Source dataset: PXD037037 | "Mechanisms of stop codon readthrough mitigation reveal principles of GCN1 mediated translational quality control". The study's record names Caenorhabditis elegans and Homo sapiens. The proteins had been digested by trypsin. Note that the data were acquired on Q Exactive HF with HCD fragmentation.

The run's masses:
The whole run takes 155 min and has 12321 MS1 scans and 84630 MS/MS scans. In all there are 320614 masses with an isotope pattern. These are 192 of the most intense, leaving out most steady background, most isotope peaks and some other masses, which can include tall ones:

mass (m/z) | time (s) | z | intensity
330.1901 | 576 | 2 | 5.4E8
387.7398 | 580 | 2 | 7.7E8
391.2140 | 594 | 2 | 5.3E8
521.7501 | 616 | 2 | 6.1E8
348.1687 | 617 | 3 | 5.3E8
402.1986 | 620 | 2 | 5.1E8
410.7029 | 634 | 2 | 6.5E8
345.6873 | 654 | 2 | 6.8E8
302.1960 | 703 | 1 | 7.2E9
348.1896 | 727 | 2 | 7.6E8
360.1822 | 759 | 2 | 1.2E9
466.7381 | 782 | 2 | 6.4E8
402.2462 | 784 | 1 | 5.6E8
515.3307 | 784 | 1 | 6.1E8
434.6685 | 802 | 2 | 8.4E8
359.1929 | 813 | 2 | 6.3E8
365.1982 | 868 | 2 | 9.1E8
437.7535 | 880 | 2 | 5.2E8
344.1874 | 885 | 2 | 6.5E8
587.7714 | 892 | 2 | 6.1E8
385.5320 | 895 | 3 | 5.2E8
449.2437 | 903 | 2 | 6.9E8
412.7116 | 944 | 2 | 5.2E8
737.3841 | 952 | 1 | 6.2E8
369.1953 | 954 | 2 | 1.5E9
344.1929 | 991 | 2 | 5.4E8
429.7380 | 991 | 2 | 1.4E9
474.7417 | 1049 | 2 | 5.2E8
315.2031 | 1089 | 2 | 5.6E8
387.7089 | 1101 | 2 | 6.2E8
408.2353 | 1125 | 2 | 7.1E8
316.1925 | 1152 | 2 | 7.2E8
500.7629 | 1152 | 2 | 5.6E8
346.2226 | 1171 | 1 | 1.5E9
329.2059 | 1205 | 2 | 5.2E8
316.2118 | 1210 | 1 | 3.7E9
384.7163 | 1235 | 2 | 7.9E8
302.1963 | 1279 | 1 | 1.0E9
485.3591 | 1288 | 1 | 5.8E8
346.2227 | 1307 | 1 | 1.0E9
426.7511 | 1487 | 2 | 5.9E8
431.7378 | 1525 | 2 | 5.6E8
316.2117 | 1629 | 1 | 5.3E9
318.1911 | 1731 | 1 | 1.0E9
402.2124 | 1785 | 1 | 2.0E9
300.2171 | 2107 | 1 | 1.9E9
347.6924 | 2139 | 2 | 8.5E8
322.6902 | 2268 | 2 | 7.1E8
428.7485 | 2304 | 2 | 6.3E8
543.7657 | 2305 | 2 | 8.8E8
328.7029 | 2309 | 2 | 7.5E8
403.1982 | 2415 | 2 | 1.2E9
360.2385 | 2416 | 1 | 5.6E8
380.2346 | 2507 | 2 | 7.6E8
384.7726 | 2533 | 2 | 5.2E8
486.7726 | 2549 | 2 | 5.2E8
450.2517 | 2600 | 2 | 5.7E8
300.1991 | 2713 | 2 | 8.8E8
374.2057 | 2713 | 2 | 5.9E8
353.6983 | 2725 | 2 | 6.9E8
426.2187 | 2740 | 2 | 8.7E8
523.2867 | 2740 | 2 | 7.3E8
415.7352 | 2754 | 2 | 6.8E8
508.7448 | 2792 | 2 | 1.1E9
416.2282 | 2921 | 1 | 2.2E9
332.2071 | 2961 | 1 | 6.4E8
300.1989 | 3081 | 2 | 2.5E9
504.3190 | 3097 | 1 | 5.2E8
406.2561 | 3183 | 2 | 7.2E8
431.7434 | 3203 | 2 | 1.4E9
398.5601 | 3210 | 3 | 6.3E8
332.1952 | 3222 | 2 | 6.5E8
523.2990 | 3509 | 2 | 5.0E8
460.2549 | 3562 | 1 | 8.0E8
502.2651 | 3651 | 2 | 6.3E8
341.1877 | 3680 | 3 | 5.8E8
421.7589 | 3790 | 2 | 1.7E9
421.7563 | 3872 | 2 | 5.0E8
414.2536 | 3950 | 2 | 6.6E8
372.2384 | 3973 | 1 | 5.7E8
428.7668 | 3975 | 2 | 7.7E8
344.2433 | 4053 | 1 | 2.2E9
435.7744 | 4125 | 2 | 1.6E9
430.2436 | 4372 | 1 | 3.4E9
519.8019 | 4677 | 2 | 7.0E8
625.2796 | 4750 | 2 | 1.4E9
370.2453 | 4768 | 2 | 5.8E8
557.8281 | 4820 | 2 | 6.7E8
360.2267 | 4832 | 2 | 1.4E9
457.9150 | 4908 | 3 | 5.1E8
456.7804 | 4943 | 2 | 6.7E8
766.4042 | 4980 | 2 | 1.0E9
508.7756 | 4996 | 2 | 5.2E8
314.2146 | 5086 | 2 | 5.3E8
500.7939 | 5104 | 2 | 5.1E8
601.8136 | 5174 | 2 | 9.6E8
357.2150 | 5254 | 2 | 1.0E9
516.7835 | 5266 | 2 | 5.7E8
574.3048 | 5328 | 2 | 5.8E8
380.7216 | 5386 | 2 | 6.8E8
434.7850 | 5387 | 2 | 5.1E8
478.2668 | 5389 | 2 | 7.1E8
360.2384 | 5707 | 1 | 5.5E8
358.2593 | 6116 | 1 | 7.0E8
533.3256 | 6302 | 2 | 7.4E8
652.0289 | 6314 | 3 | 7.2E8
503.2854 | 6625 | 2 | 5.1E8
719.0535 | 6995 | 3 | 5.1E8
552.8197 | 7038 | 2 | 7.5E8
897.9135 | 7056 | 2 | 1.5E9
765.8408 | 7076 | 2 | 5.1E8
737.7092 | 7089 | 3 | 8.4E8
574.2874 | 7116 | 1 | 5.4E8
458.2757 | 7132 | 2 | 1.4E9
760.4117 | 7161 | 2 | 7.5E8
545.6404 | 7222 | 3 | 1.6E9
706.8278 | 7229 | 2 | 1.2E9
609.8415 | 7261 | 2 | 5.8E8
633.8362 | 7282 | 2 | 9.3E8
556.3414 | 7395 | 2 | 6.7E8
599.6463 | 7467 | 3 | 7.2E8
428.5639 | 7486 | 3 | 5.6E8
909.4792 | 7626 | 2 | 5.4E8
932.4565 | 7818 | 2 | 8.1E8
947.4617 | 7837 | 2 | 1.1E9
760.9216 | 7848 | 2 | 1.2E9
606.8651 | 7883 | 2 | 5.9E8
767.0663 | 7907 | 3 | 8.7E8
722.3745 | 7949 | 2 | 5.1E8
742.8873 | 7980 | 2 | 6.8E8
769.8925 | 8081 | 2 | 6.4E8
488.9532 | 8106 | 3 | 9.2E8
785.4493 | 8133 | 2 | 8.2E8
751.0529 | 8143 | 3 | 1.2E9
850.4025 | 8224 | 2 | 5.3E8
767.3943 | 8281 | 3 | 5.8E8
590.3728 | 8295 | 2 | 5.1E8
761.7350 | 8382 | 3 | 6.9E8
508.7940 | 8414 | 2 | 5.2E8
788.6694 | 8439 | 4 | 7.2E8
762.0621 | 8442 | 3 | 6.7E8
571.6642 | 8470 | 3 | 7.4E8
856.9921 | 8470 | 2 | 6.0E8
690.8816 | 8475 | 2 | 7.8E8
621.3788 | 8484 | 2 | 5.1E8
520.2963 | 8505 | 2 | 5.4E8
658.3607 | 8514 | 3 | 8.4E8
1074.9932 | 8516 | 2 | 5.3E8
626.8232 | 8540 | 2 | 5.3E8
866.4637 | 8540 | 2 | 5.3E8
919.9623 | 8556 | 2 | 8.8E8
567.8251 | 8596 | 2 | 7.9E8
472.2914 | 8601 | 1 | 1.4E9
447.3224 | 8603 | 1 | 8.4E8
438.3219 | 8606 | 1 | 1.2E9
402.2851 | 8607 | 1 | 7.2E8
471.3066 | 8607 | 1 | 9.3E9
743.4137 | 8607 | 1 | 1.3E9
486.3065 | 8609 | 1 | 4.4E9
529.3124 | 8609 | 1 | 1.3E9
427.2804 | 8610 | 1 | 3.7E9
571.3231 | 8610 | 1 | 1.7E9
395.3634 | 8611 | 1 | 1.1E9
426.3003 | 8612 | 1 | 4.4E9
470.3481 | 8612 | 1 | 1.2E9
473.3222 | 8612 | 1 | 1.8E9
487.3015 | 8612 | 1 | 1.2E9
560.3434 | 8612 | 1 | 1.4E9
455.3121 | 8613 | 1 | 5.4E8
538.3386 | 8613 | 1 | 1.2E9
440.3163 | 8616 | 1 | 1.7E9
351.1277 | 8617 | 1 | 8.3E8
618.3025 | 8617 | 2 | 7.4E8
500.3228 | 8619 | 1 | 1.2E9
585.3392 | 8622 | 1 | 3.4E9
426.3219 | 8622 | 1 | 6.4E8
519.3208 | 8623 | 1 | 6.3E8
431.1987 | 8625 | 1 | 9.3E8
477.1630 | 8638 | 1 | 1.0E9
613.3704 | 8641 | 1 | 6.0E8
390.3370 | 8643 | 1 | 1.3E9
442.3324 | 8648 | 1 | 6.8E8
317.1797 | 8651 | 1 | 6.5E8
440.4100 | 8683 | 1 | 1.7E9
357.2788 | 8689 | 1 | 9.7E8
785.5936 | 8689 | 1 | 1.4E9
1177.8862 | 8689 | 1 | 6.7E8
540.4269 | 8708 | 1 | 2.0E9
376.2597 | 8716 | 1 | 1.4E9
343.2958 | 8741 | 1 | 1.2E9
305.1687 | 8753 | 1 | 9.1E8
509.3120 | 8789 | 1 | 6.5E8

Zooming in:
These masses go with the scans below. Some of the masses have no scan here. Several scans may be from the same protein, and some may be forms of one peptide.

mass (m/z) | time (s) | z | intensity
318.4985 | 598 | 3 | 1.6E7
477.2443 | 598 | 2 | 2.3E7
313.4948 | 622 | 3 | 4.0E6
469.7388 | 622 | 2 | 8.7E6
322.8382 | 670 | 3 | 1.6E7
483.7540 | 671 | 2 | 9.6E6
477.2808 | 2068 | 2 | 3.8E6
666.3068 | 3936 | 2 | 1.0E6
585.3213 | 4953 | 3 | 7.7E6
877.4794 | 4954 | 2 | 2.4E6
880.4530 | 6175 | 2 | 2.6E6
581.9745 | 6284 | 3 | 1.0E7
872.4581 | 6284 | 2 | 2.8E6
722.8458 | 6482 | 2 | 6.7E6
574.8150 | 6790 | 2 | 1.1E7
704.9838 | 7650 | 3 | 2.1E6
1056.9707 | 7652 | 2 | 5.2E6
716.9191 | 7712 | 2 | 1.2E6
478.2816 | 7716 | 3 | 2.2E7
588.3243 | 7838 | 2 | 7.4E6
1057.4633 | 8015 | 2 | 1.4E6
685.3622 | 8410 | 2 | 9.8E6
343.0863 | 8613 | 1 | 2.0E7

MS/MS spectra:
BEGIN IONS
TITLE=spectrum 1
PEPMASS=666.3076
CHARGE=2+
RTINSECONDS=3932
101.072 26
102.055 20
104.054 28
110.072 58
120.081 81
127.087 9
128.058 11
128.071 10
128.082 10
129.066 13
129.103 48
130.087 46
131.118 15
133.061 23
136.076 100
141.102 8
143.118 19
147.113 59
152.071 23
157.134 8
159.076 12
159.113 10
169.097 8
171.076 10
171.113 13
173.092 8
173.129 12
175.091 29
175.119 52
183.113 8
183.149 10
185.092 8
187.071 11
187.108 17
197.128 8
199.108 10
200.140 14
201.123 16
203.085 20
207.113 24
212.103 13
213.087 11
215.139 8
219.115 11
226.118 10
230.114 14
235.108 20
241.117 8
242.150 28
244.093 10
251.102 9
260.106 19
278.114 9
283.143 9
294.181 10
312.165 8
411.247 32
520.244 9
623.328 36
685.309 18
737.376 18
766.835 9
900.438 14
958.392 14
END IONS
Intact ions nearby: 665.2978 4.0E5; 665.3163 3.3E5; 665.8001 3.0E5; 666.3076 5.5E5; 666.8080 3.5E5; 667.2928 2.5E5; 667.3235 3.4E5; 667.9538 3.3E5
Candidates: unidentified

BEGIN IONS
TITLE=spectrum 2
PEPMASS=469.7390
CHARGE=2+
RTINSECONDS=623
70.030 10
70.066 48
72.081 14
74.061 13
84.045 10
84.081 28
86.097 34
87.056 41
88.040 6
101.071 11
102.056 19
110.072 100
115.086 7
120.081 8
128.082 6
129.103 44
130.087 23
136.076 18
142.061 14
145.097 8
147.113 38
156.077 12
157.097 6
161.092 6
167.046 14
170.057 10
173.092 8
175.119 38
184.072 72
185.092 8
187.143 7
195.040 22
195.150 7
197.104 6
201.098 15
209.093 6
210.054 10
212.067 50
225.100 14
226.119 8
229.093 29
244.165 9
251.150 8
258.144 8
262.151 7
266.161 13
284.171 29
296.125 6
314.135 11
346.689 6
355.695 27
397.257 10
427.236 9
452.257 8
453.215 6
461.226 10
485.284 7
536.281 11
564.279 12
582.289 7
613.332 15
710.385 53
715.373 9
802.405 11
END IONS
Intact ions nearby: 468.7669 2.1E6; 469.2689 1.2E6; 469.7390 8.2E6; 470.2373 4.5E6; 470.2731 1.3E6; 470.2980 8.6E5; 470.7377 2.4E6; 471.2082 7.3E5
Candidates:
1) NNPSELHK: confident, 98%
Protein: RRM domain-containing protein (cpf-2, O45577)
Fragment annotation: 110.072 -> immonium H, 710.385 -> y6, 212.067 -> b2-NH3, 70.066 -> immonium P, 129.103 -> y1-H2O, 87.056 -> a1, 147.113 -> y1, 86.097 -> immonium L/I, 229.093 -> b2, 284.171 -> y2, 84.081 -> immonium K-NH3, 355.695 -> y6²⁺, 130.087 -> y1-NH3, 102.056 -> immonium E, 201.098 -> a2, 613.332 -> y5, 266.161 -> y2-H2O, 564.279 -> PSELH internal, 314.135 -> PSE internal, 84.045 -> immonium E-H2O, 397.257 -> y3, 461.226 -> parent-NH3²⁺, 185.092 -> PS internal, 251.150 -> LH internal, 346.689 -> y6-H2O²⁺, 157.097 -> PS-CO internal, 296.125 -> PSE-H2O internal

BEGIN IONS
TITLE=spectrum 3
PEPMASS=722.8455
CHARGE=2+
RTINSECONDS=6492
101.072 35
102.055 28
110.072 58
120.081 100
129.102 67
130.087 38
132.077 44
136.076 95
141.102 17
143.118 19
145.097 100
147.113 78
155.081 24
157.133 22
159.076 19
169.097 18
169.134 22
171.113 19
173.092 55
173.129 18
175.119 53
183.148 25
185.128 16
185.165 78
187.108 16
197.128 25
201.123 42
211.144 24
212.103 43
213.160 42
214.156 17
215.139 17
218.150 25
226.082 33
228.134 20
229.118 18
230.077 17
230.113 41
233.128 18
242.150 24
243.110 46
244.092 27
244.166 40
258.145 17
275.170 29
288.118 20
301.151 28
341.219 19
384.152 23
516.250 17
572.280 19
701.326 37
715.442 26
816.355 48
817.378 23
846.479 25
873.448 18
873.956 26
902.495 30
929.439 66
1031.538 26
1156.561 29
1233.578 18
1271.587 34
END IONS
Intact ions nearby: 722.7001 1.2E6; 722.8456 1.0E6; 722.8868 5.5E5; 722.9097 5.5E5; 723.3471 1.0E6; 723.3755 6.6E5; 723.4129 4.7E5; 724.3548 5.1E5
Candidates:
1) TADGGIIDEYSFR picked at isotope +1: confident, 99%
Protein: Fibrinogen C-terminal domain-containing protein (C49C8.5, Q18705)
Fragment annotation: 120.081 -> immonium F, 145.097 -> a2, 136.076 -> immonium Y, 929.439 -> y7, 173.092 -> b2, 175.119 -> y1, 816.355 -> y6, 701.326 -> y5, 1271.587 -> y11, 1156.561 -> y10, 102.055 -> immonium E, 244.092 -> ADG internal, 155.081 -> b2-H2O, 384.152 -> b5-H2O, 228.134 -> GGI internal, 288.118 -> b3, 341.219 -> GGII internal, 572.280 -> y4, 230.077 -> DGG internal

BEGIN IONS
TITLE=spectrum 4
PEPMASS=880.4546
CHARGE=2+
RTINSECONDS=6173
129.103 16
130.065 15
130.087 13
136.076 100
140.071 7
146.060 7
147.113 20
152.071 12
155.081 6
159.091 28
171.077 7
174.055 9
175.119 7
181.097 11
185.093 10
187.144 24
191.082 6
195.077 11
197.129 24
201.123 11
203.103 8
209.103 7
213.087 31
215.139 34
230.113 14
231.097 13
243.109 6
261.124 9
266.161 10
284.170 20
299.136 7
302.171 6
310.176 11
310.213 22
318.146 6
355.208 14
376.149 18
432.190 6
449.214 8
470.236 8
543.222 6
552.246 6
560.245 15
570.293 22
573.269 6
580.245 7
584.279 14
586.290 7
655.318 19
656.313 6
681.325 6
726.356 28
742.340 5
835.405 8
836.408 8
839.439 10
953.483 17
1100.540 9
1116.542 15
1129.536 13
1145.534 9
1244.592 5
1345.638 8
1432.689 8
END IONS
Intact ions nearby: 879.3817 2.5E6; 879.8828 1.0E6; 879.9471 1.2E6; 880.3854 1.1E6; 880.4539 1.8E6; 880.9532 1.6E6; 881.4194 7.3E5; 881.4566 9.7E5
Candidates: no confident match

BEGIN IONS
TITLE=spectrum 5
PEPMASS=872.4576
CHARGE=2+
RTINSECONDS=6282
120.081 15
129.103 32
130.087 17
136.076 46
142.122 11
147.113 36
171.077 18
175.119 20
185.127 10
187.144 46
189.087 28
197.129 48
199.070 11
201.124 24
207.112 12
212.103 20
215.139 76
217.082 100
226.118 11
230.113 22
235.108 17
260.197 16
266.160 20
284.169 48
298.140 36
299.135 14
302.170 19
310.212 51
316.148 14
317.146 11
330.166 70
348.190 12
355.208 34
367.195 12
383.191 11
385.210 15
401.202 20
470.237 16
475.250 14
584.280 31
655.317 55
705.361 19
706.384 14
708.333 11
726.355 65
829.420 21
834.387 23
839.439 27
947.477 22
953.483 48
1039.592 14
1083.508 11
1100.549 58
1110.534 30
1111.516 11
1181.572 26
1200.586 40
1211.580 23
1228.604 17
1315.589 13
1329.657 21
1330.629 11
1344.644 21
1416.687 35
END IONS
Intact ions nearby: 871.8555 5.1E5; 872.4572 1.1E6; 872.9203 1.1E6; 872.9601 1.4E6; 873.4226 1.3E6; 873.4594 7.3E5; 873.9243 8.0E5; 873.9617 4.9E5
Candidates:
1) LTLSTQFNLAANDAHK: confident, 99%
Protein: Probable voltage-dependent anion-selective channel (vdac-1, Q21752)
Fragment annotation: 215.139 -> b2, 726.355 -> y7, 1100.549 -> y10, 655.317 -> y6, 310.212 -> b3-H2O, 197.129 -> b2-H2O, 953.483 -> y9, 284.169 -> y2, 187.144 -> a2, 147.113 -> y1, 1416.687 -> y13, 355.208 -> y3, 129.103 -> y1-H2O, 584.280 -> y5, 189.087 -> ST internal, 839.439 -> y8, 201.124 -> LS internal, 1211.580 -> y11-NH3, 230.113 -> TQ internal, 1329.657 -> y12, 212.103 -> TQ-H2O internal, 266.160 -> y2-H2O, 302.170 -> TLS internal, 171.077 -> ST-H2O internal, 1228.604 -> y11, 130.087 -> y1-NH3, 470.237 -> y4, 120.081 -> immonium F, 299.135 -> STQ-H2O internal, 317.146 -> STQ internal, 185.127 -> LA internal

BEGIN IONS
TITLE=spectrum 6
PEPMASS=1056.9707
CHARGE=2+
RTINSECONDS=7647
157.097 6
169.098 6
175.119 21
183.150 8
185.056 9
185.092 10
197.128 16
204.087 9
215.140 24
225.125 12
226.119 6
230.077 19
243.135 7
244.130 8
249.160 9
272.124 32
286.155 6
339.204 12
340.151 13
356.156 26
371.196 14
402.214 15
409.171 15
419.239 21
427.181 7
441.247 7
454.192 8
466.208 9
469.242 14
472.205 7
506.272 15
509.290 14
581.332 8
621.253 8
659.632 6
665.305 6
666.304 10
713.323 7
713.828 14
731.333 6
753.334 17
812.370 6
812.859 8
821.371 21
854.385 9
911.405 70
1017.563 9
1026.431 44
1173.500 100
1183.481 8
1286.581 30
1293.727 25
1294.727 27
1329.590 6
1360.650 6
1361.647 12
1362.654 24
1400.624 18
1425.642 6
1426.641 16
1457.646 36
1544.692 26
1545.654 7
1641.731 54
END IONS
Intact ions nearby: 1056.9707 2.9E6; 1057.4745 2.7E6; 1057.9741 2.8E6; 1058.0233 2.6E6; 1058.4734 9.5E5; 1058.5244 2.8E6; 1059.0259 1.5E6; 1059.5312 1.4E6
Candidates:
1) EIDNPSGNIFDGTSC[Carbamidomethyl]SPFR: confident, 99%
Protein: Fibrinogen C-terminal domain-containing protein (C49C8.5, Q18705)
Fragment annotation: 1173.500 -> y10, 911.405 -> y8, 1641.731 -> y15, 1026.431 -> y9, 1457.646 -> y13, 1286.581 -> y11, 356.156 -> NPSG internal, 1544.692 -> y14, 215.140 -> a2, 175.119 -> y1, 419.239 -> y3, 821.371 -> y15²⁺, 230.077 -> DN internal, 1400.624 -> y12, 753.334 -> y6, 506.272 -> y4, 402.214 -> y3-NH3, 469.242 -> PSGNI internal, 340.151 -> b3-H2O, 225.125 -> b2-H2O, 185.092 -> PS internal, 666.304 -> y5, 854.385 -> y7, 812.859 -> y15-NH3²⁺, 454.192 -> b4-H2O, 472.205 -> b4, 243.135 -> b2, 812.370 -> y15-H2O²⁺, 157.097 -> PS-CO internal

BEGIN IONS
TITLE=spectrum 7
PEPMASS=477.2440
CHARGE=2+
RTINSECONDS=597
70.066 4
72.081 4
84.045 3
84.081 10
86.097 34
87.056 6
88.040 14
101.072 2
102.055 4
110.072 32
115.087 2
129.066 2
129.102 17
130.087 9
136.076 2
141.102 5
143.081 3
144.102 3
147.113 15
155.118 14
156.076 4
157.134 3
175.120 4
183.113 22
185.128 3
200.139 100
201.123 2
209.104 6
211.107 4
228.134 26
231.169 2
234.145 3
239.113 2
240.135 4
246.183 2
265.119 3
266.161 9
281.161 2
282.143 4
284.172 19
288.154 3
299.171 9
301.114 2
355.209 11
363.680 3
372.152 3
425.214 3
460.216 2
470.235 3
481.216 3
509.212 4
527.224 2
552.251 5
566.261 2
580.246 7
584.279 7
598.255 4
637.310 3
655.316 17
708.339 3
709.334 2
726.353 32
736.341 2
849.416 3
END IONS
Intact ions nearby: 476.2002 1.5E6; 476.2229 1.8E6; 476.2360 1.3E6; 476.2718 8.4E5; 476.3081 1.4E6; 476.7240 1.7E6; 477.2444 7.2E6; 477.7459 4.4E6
Against scan 5, this peptide measures about 790.43 Da lighter. Recurring here: scan 5's y1, y2, y3, y4, y5, y6 and y7.
Candidates:
1) NLAANDAHK: confident, 99%
Protein: Probable voltage-dependent anion-selective channel (vdac-1, Q21752)
Fragment annotation: 200.139 -> a2, 86.097 -> immonium L/I, 110.072 -> immonium H, 726.353 -> y7, 228.134 -> b2, 284.172 -> y2, 655.316 -> y6, 129.102 -> y1-H2O, 147.113 -> y1, 88.040 -> immonium D, 355.209 -> y3, 84.081 -> immonium K-NH3, 266.161 -> y2-H2O, 130.087 -> y1-NH3, 299.171 -> b3, 584.279 -> y5, 209.104 -> AH internal, 87.056 -> a1, 211.107 -> b2-NH3, 282.143 -> b3-NH3, 708.339 -> y7-H2O, 185.128 -> LA internal, 637.310 -> y6-H2O, 470.235 -> y4, 157.134 -> LA-CO internal, 143.081 -> AA internal, 372.152 -> AAND internal, 363.680 -> y7²⁺, 115.087 -> AA-CO internal, 301.114 -> AND internal, 281.161 -> b3-H2O

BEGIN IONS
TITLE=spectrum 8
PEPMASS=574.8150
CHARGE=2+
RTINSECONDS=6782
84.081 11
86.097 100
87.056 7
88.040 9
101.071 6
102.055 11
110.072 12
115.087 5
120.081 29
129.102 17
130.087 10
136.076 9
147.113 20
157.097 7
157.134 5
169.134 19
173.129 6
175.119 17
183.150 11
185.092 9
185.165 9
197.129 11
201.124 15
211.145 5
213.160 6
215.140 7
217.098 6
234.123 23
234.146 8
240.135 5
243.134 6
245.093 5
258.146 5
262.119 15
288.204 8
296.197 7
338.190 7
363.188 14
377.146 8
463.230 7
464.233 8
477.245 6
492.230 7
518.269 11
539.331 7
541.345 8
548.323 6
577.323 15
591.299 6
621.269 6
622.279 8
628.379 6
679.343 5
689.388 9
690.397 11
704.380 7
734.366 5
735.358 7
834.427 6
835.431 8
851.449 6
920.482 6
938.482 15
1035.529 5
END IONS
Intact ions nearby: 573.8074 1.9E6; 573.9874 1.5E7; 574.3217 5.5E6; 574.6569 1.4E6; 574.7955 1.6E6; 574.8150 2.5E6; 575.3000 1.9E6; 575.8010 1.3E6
Candidates:
1) IPSFLIDESK: confident, 99%
Protein: Beta-galactosidase (bgal-1, Q27526)
Fragment annotation: 86.097 -> immonium L/I, 120.081 -> immonium F, 147.113 -> y1, 129.102 -> y1-H2O, 938.482 -> y8, 363.188 -> y3, 518.269 -> y9²⁺, 183.150 -> a2, 102.055 -> immonium E, 84.081 -> immonium K-NH3, 130.087 -> y1-NH3, 88.040 -> immonium D, 234.146 -> y2, 704.380 -> y6, 920.482 -> y8-H2O, 851.449 -> y7, 591.299 -> y5, 834.427 -> y7-NH3, 211.145 -> b2, 1035.529 -> y9

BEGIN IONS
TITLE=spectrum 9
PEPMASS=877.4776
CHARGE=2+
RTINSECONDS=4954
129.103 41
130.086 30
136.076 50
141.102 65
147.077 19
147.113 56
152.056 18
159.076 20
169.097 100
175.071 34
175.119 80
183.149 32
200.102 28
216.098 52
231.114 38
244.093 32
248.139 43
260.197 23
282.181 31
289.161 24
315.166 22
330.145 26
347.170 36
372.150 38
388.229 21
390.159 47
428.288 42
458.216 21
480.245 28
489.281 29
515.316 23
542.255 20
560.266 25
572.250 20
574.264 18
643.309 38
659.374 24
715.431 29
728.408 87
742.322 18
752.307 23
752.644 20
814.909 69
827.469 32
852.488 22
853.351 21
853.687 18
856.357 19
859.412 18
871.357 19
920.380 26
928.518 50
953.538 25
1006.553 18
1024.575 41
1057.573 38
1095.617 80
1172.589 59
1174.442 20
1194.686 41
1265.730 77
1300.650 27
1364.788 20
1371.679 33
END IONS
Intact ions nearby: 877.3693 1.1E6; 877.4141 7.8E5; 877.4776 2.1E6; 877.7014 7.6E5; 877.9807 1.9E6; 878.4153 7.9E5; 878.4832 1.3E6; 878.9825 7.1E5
Candidates:
1) SSSQVAVAATHSLSPALK: confident, 99%
Protein: Probable voltage-dependent anion-selective channel (vdac-1, Q21752)
Fragment annotation: 1095.617 -> y11, 1265.730 -> y13, 147.113 -> y1, 390.159 -> b4, 428.288 -> y4, 1194.686 -> y12, 129.103 -> y1-H2O, 1024.575 -> y10, 372.150 -> b4-H2O, 175.071 -> b2, 244.093 -> b3-H2O, 282.181 -> PAL internal, 130.086 -> y1-NH3, 715.431 -> y7, 953.538 -> y9, 560.266 -> b6, 260.197 -> y2, 515.316 -> y5, 852.488 -> y8, 315.166 -> SQV internal, 1364.788 -> y14, 542.255 -> b6-H2O, 147.077 -> a2, 1006.553 -> y10-H2O

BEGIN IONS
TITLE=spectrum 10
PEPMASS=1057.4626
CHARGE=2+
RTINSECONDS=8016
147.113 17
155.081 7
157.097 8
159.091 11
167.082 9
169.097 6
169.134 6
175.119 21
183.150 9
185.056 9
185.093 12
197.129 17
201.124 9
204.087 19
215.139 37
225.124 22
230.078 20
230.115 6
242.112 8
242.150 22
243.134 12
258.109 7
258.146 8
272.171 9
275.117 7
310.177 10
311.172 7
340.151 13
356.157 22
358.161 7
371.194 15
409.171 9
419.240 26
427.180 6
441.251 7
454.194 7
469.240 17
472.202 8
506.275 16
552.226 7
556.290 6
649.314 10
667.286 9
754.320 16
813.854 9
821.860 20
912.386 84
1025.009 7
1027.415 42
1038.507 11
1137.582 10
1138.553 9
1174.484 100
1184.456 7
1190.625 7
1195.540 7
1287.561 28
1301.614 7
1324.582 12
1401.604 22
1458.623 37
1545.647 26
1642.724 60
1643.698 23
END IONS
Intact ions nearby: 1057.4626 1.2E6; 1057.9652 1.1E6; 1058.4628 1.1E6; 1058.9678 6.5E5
Candidates: no confident match

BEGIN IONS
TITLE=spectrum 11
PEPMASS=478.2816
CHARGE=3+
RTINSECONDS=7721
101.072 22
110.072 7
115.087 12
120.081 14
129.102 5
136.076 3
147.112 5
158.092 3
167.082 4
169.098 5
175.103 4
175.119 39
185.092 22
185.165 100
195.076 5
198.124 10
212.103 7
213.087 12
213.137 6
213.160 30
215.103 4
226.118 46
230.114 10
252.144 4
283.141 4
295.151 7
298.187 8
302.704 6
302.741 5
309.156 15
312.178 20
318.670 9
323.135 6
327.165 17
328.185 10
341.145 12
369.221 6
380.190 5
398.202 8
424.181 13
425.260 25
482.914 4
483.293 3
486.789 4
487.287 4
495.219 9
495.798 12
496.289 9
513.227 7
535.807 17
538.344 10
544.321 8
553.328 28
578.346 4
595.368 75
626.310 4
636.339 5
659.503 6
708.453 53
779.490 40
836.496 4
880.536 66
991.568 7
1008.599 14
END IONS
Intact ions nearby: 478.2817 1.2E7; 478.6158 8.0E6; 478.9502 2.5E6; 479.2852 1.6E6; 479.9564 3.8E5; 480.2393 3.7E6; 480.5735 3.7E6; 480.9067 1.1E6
Candidates:
1) IVDPQTALGLLHR: confident, 99%
Protein: RRM domain-containing protein (cpf-2, O45577)
Fragment annotation: 185.165 -> a2, 595.368 -> y5, 880.536 -> y8, 708.453 -> y6, 226.118 -> PQ internal, 779.490 -> y7, 175.119 -> y1, 213.160 -> b2, 553.328 -> y10²⁺, 425.260 -> y3, 101.072 -> immonium Q, 185.092 -> DP-CO internal, 312.178 -> y2, 327.165 -> PQT internal, 309.156 -> PQT-H2O internal, 1008.599 -> y9, 213.087 -> DP internal, 341.145 -> DPQ internal, 495.798 -> y9-H2O²⁺, 328.185 -> b3, 538.344 -> y4, 198.124 -> PQ-CO internal, 230.114 -> QT internal, 496.289 -> y9-NH3²⁺, 298.187 -> y5²⁺, 398.202 -> PQTA internal, 544.321 -> y10-H2O²⁺, 110.072 -> immonium H, 295.151 -> y2-NH3, 212.103 -> QT-H2O internal, 991.568 -> y9-NH3, 369.221 -> y10³⁺, 213.137 -> y3²⁺, 636.339 -> b6-H2O, 578.346 -> y5-NH3, 215.103 -> VD internal, 158.092 -> y1-NH3

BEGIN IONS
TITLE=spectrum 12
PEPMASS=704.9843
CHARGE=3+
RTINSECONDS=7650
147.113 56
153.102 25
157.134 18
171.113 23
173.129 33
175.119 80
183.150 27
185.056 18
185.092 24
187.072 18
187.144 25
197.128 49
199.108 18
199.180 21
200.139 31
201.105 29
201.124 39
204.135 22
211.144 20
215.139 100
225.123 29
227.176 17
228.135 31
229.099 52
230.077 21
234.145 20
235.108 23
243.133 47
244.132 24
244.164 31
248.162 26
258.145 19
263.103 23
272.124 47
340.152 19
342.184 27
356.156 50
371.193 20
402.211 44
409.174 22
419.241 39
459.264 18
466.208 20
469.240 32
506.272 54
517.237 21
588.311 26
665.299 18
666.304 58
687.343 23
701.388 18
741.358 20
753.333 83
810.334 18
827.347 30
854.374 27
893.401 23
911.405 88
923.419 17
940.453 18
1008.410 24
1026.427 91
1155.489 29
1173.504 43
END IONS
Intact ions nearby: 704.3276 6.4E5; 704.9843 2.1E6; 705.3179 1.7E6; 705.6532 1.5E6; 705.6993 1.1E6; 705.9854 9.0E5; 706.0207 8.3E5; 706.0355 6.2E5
Same neutral mass as scan 6, in a different charge state and at about the same time. The peaks in common include scan 6's y3, y4, y5, y6, y7, y8, y9 and y10.
Candidates:
1) EIDNPSGNIFDGTSC[Carbamidomethyl]SPFR: confident, 99%
Protein: Fibrinogen C-terminal domain-containing protein (C49C8.5, Q18705)
Fragment annotation: 215.139 -> a2, 1026.427 -> y9, 911.405 -> y8, 753.333 -> y6, 175.119 -> y1, 666.304 -> y5, 506.272 -> y4, 356.156 -> NPSG internal, 243.133 -> b2, 402.211 -> y3-NH3, 1173.504 -> y10, 419.241 -> y3, 469.240 -> PSGNI internal, 200.139 -> NI-CO internal, 228.135 -> NI internal, 827.347 -> b8, 1155.489 -> y10-H2O, 225.123 -> b2-H2O, 854.374 -> y7, 1008.410 -> y9-H2O, 185.092 -> PS internal, 893.401 -> y8-H2O, 263.103 -> FD internal, 235.108 -> FD-CO internal, 230.077 -> DN internal, 340.152 -> b3-H2O, 810.334 -> b8-NH3, 940.453 -> b9, 923.419 -> b9-NH3

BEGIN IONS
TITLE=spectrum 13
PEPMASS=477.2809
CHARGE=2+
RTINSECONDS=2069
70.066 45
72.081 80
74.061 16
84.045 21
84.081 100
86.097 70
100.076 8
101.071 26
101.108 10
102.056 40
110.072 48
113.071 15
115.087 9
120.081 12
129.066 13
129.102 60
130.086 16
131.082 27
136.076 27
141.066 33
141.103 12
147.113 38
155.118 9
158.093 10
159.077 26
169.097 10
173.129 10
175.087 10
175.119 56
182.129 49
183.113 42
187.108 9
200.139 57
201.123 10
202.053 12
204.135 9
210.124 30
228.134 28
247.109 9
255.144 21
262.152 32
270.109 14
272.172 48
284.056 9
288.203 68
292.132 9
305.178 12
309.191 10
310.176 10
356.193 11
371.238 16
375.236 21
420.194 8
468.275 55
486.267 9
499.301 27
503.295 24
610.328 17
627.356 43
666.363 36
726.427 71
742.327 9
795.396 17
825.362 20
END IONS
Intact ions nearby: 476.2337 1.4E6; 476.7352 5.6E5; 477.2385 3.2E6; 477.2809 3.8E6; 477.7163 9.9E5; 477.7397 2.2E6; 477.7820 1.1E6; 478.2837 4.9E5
Candidates:
1) QVVQQVPR: confident, 99%
Protein: Prion-like-(Q/N-rich)-domain-bearing protein (pqn-53, Q21793)
Fragment annotation: 72.081 -> immonium V, 726.427 -> y6, 200.139 -> a2, 175.119 -> y1, 468.275 -> parent-H2O²⁺, 272.172 -> y2, 70.066 -> immonium P, 627.356 -> y5, 210.124 -> b2-H2O, 228.134 -> b2, 499.301 -> y4, 101.071 -> a1, 255.144 -> y2-NH3, 84.045 -> immonium Q-NH3, 610.328 -> y5-NH3, 371.238 -> y3, 356.193 -> VQQ internal, 310.176 -> b3-NH3, 158.093 -> y1-NH3, 309.191 -> b3-H2O

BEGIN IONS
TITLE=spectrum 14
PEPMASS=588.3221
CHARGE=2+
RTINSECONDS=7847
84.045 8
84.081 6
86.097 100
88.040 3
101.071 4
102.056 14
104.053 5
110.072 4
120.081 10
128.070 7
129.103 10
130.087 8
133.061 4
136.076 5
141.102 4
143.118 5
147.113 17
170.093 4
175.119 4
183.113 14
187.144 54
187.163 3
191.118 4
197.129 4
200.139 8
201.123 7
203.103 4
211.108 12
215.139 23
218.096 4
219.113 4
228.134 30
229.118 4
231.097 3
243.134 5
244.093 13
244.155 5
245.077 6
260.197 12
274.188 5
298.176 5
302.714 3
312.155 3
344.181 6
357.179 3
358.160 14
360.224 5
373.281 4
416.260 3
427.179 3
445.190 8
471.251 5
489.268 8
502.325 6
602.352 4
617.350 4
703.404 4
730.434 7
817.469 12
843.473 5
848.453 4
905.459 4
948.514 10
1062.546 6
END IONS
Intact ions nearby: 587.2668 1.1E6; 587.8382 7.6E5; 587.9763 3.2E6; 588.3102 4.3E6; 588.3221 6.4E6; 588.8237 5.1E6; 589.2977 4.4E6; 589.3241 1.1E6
Candidates:
1) INMSLDEIIK: confident, 99%
Protein: Prion-like-(Q/N-rich)-domain-bearing protein (pqn-53, Q21793)
Fragment annotation: 86.097 -> immonium L/I, 228.134 -> b2, 147.113 -> y1, 183.113 -> SL-H2O internal, 102.056 -> immonium E, 358.160 -> LDE internal, 211.108 -> b2-NH3, 260.197 -> y2, 817.469 -> y7, 948.514 -> y8, 129.103 -> y1-H2O, 200.139 -> a2, 84.045 -> immonium E-H2O, 130.087 -> y1-NH3, 445.190 -> SLDE internal, 201.123 -> SL internal, 730.434 -> y6, 1062.546 -> y9, 84.081 -> immonium K-NH3, 502.325 -> y4, 245.077 -> DE internal, 104.053 -> immonium M, 243.134 -> EI internal, 373.281 -> y3, 617.350 -> y5, 229.118 -> LD internal, 88.040 -> immonium D
Further peaks fit a co-eluting peptide: TITLEVEASDTIENVK, 3+, precursor 587.98. Ions: 215.139 -> b2, 360.224 -> y3, 489.268 -> y4, 602.352 -> y5, 905.459 -> y8

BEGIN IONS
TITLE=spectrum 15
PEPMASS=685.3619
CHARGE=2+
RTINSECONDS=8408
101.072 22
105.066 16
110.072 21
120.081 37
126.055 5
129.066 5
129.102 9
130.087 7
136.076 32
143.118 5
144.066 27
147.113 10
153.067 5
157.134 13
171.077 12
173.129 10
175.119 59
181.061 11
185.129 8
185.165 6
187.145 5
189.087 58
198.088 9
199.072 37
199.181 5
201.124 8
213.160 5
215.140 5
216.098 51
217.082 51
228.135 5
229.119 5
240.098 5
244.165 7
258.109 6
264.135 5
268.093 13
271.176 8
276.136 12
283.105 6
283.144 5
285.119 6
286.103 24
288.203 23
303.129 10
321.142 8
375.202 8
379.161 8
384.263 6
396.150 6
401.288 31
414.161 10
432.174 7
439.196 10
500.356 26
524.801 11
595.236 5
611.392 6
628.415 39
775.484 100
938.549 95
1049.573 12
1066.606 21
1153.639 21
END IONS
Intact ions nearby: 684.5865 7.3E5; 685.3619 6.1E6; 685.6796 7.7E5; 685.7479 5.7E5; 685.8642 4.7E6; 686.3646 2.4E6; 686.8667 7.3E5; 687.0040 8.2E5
Candidates:
1) DTSQYFQVLIR: confident, 99%
Protein: Fibrinogen C-terminal domain-containing protein (C49C8.5, Q18705)
Fragment annotation: 775.484 -> y6, 938.549 -> y7, 175.119 -> y1, 189.087 -> a2, 216.098 -> SQ internal, 217.082 -> b2, 628.415 -> y5, 199.072 -> b2-H2O, 120.081 -> immonium F, 136.076 -> immonium Y, 401.288 -> y3, 500.356 -> y4, 286.103 -> b3-H2O, 288.203 -> y2, 101.072 -> immonium Q, 1066.606 -> y8, 1153.639 -> y9, 1049.573 -> y8-NH3, 276.136 -> FQ internal, 414.161 -> b4-H2O, 439.196 -> QYF internal, 198.088 -> SQ-H2O internal, 375.202 -> FQV internal, 379.161 -> SQY internal, 271.176 -> y2-NH3, 432.174 -> b4, 611.392 -> y5-NH3, 185.165 -> VL-CO internal, 384.263 -> y3-NH3, 213.160 -> VL internal, 595.236 -> b5, 228.135 -> QV internal

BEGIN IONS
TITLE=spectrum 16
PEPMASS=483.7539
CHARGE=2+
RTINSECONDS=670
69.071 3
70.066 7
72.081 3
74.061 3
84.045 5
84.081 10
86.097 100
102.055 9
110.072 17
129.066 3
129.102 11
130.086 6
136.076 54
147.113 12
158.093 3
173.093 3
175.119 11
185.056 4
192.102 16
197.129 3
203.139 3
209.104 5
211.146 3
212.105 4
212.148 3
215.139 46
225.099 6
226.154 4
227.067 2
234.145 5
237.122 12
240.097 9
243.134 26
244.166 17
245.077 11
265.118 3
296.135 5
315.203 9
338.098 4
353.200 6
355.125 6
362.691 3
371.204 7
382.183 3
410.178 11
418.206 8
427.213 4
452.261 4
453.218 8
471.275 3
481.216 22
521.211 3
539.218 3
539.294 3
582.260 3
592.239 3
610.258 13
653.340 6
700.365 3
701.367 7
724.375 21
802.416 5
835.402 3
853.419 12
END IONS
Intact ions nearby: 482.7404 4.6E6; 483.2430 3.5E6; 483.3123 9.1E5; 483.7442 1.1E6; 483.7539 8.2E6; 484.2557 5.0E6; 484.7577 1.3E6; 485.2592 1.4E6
Candidates:
1) IEANSHAPK: confident, 99%
Protein: Eukaryotic translation initiation factor 3 subunit B (eif-3.B, Q9XWI6)
Fragment annotation: 86.097 -> immonium L/I, 215.139 -> a2, 243.134 -> b2, 724.375 -> y7, 110.072 -> immonium H, 244.166 -> y2, 853.419 -> y8, 147.113 -> y1, 410.178 -> ANSH internal, 129.102 -> y1-H2O, 84.081 -> immonium K-NH3, 315.203 -> y3, 102.055 -> immonium E, 418.206 -> y8-H2O²⁺, 70.066 -> immonium P, 225.099 -> SH internal, 653.340 -> y6, 130.086 -> y1-NH3, 209.104 -> HA internal, 84.045 -> immonium E-H2O, 296.135 -> SHA internal, 427.213 -> y8²⁺, 452.261 -> y4, 226.154 -> y2-H2O, 362.691 -> y7²⁺, 539.294 -> y5, 835.402 -> y8-H2O

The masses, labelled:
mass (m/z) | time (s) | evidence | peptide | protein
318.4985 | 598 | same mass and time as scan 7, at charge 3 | NLAANDAHK | vdac-1
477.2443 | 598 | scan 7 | NLAANDAHK | vdac-1
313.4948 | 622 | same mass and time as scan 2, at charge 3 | NNPSELHK | cpf-2
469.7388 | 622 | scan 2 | NNPSELHK | cpf-2
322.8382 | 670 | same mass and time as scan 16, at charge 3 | IEANSHAPK | eif-3.B
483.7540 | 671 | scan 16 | IEANSHAPK | eif-3.B
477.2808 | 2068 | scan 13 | QVVQQVPR | pqn-53
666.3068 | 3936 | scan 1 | no label | -
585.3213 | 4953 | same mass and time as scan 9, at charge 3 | SSSQVAVAATHSLSPALK | vdac-1
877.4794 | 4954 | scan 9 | SSSQVAVAATHSLSPALK | vdac-1
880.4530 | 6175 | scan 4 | no label | -
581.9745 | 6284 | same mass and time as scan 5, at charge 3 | LTLSTQFNLAANDAHK | vdac-1
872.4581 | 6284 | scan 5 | LTLSTQFNLAANDAHK | vdac-1
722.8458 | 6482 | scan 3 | TADGGIIDEYSFR picked at isotope +1 | C49C8.5
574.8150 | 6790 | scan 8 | IPSFLIDESK | bgal-1
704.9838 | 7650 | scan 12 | EIDNPSGNIFDGTSC[Carbamidomethyl]SPFR | C49C8.5
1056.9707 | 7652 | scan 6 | EIDNPSGNIFDGTSC[Carbamidomethyl]SPFR | C49C8.5
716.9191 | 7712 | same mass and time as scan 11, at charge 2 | IVDPQTALGLLHR | cpf-2
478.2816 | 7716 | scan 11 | IVDPQTALGLLHR | cpf-2
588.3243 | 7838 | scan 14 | INMSLDEIIK | pqn-53
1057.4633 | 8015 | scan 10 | no label | -
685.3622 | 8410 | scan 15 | DTSQYFQVLIR | C49C8.5
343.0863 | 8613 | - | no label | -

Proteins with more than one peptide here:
- Scans 2 and 11: 2 peptides of RRM domain-containing protein (cpf-2, O45577). These scans cover residues 156-163 and 184-196 of its 336 residues.
- Scans 3, 6, 12 and 15: 3 peptides of Fibrinogen C-terminal domain-containing protein (C49C8.5, Q18705). These scans cover residues 21-50 and 116-128 of its 451 residues.
- Scans 5, 7 and 9: 3 peptides of Probable voltage-dependent anion-selective channel (vdac-1, Q21752). These scans cover residues 239-272 of its 283 residues.
- Scans 13 and 14: 2 peptides of Prion-like-(Q/N-rich)-domain-bearing protein (pqn-53, Q21793). These scans cover residues 5-14 and 248-255 of its 361 residues.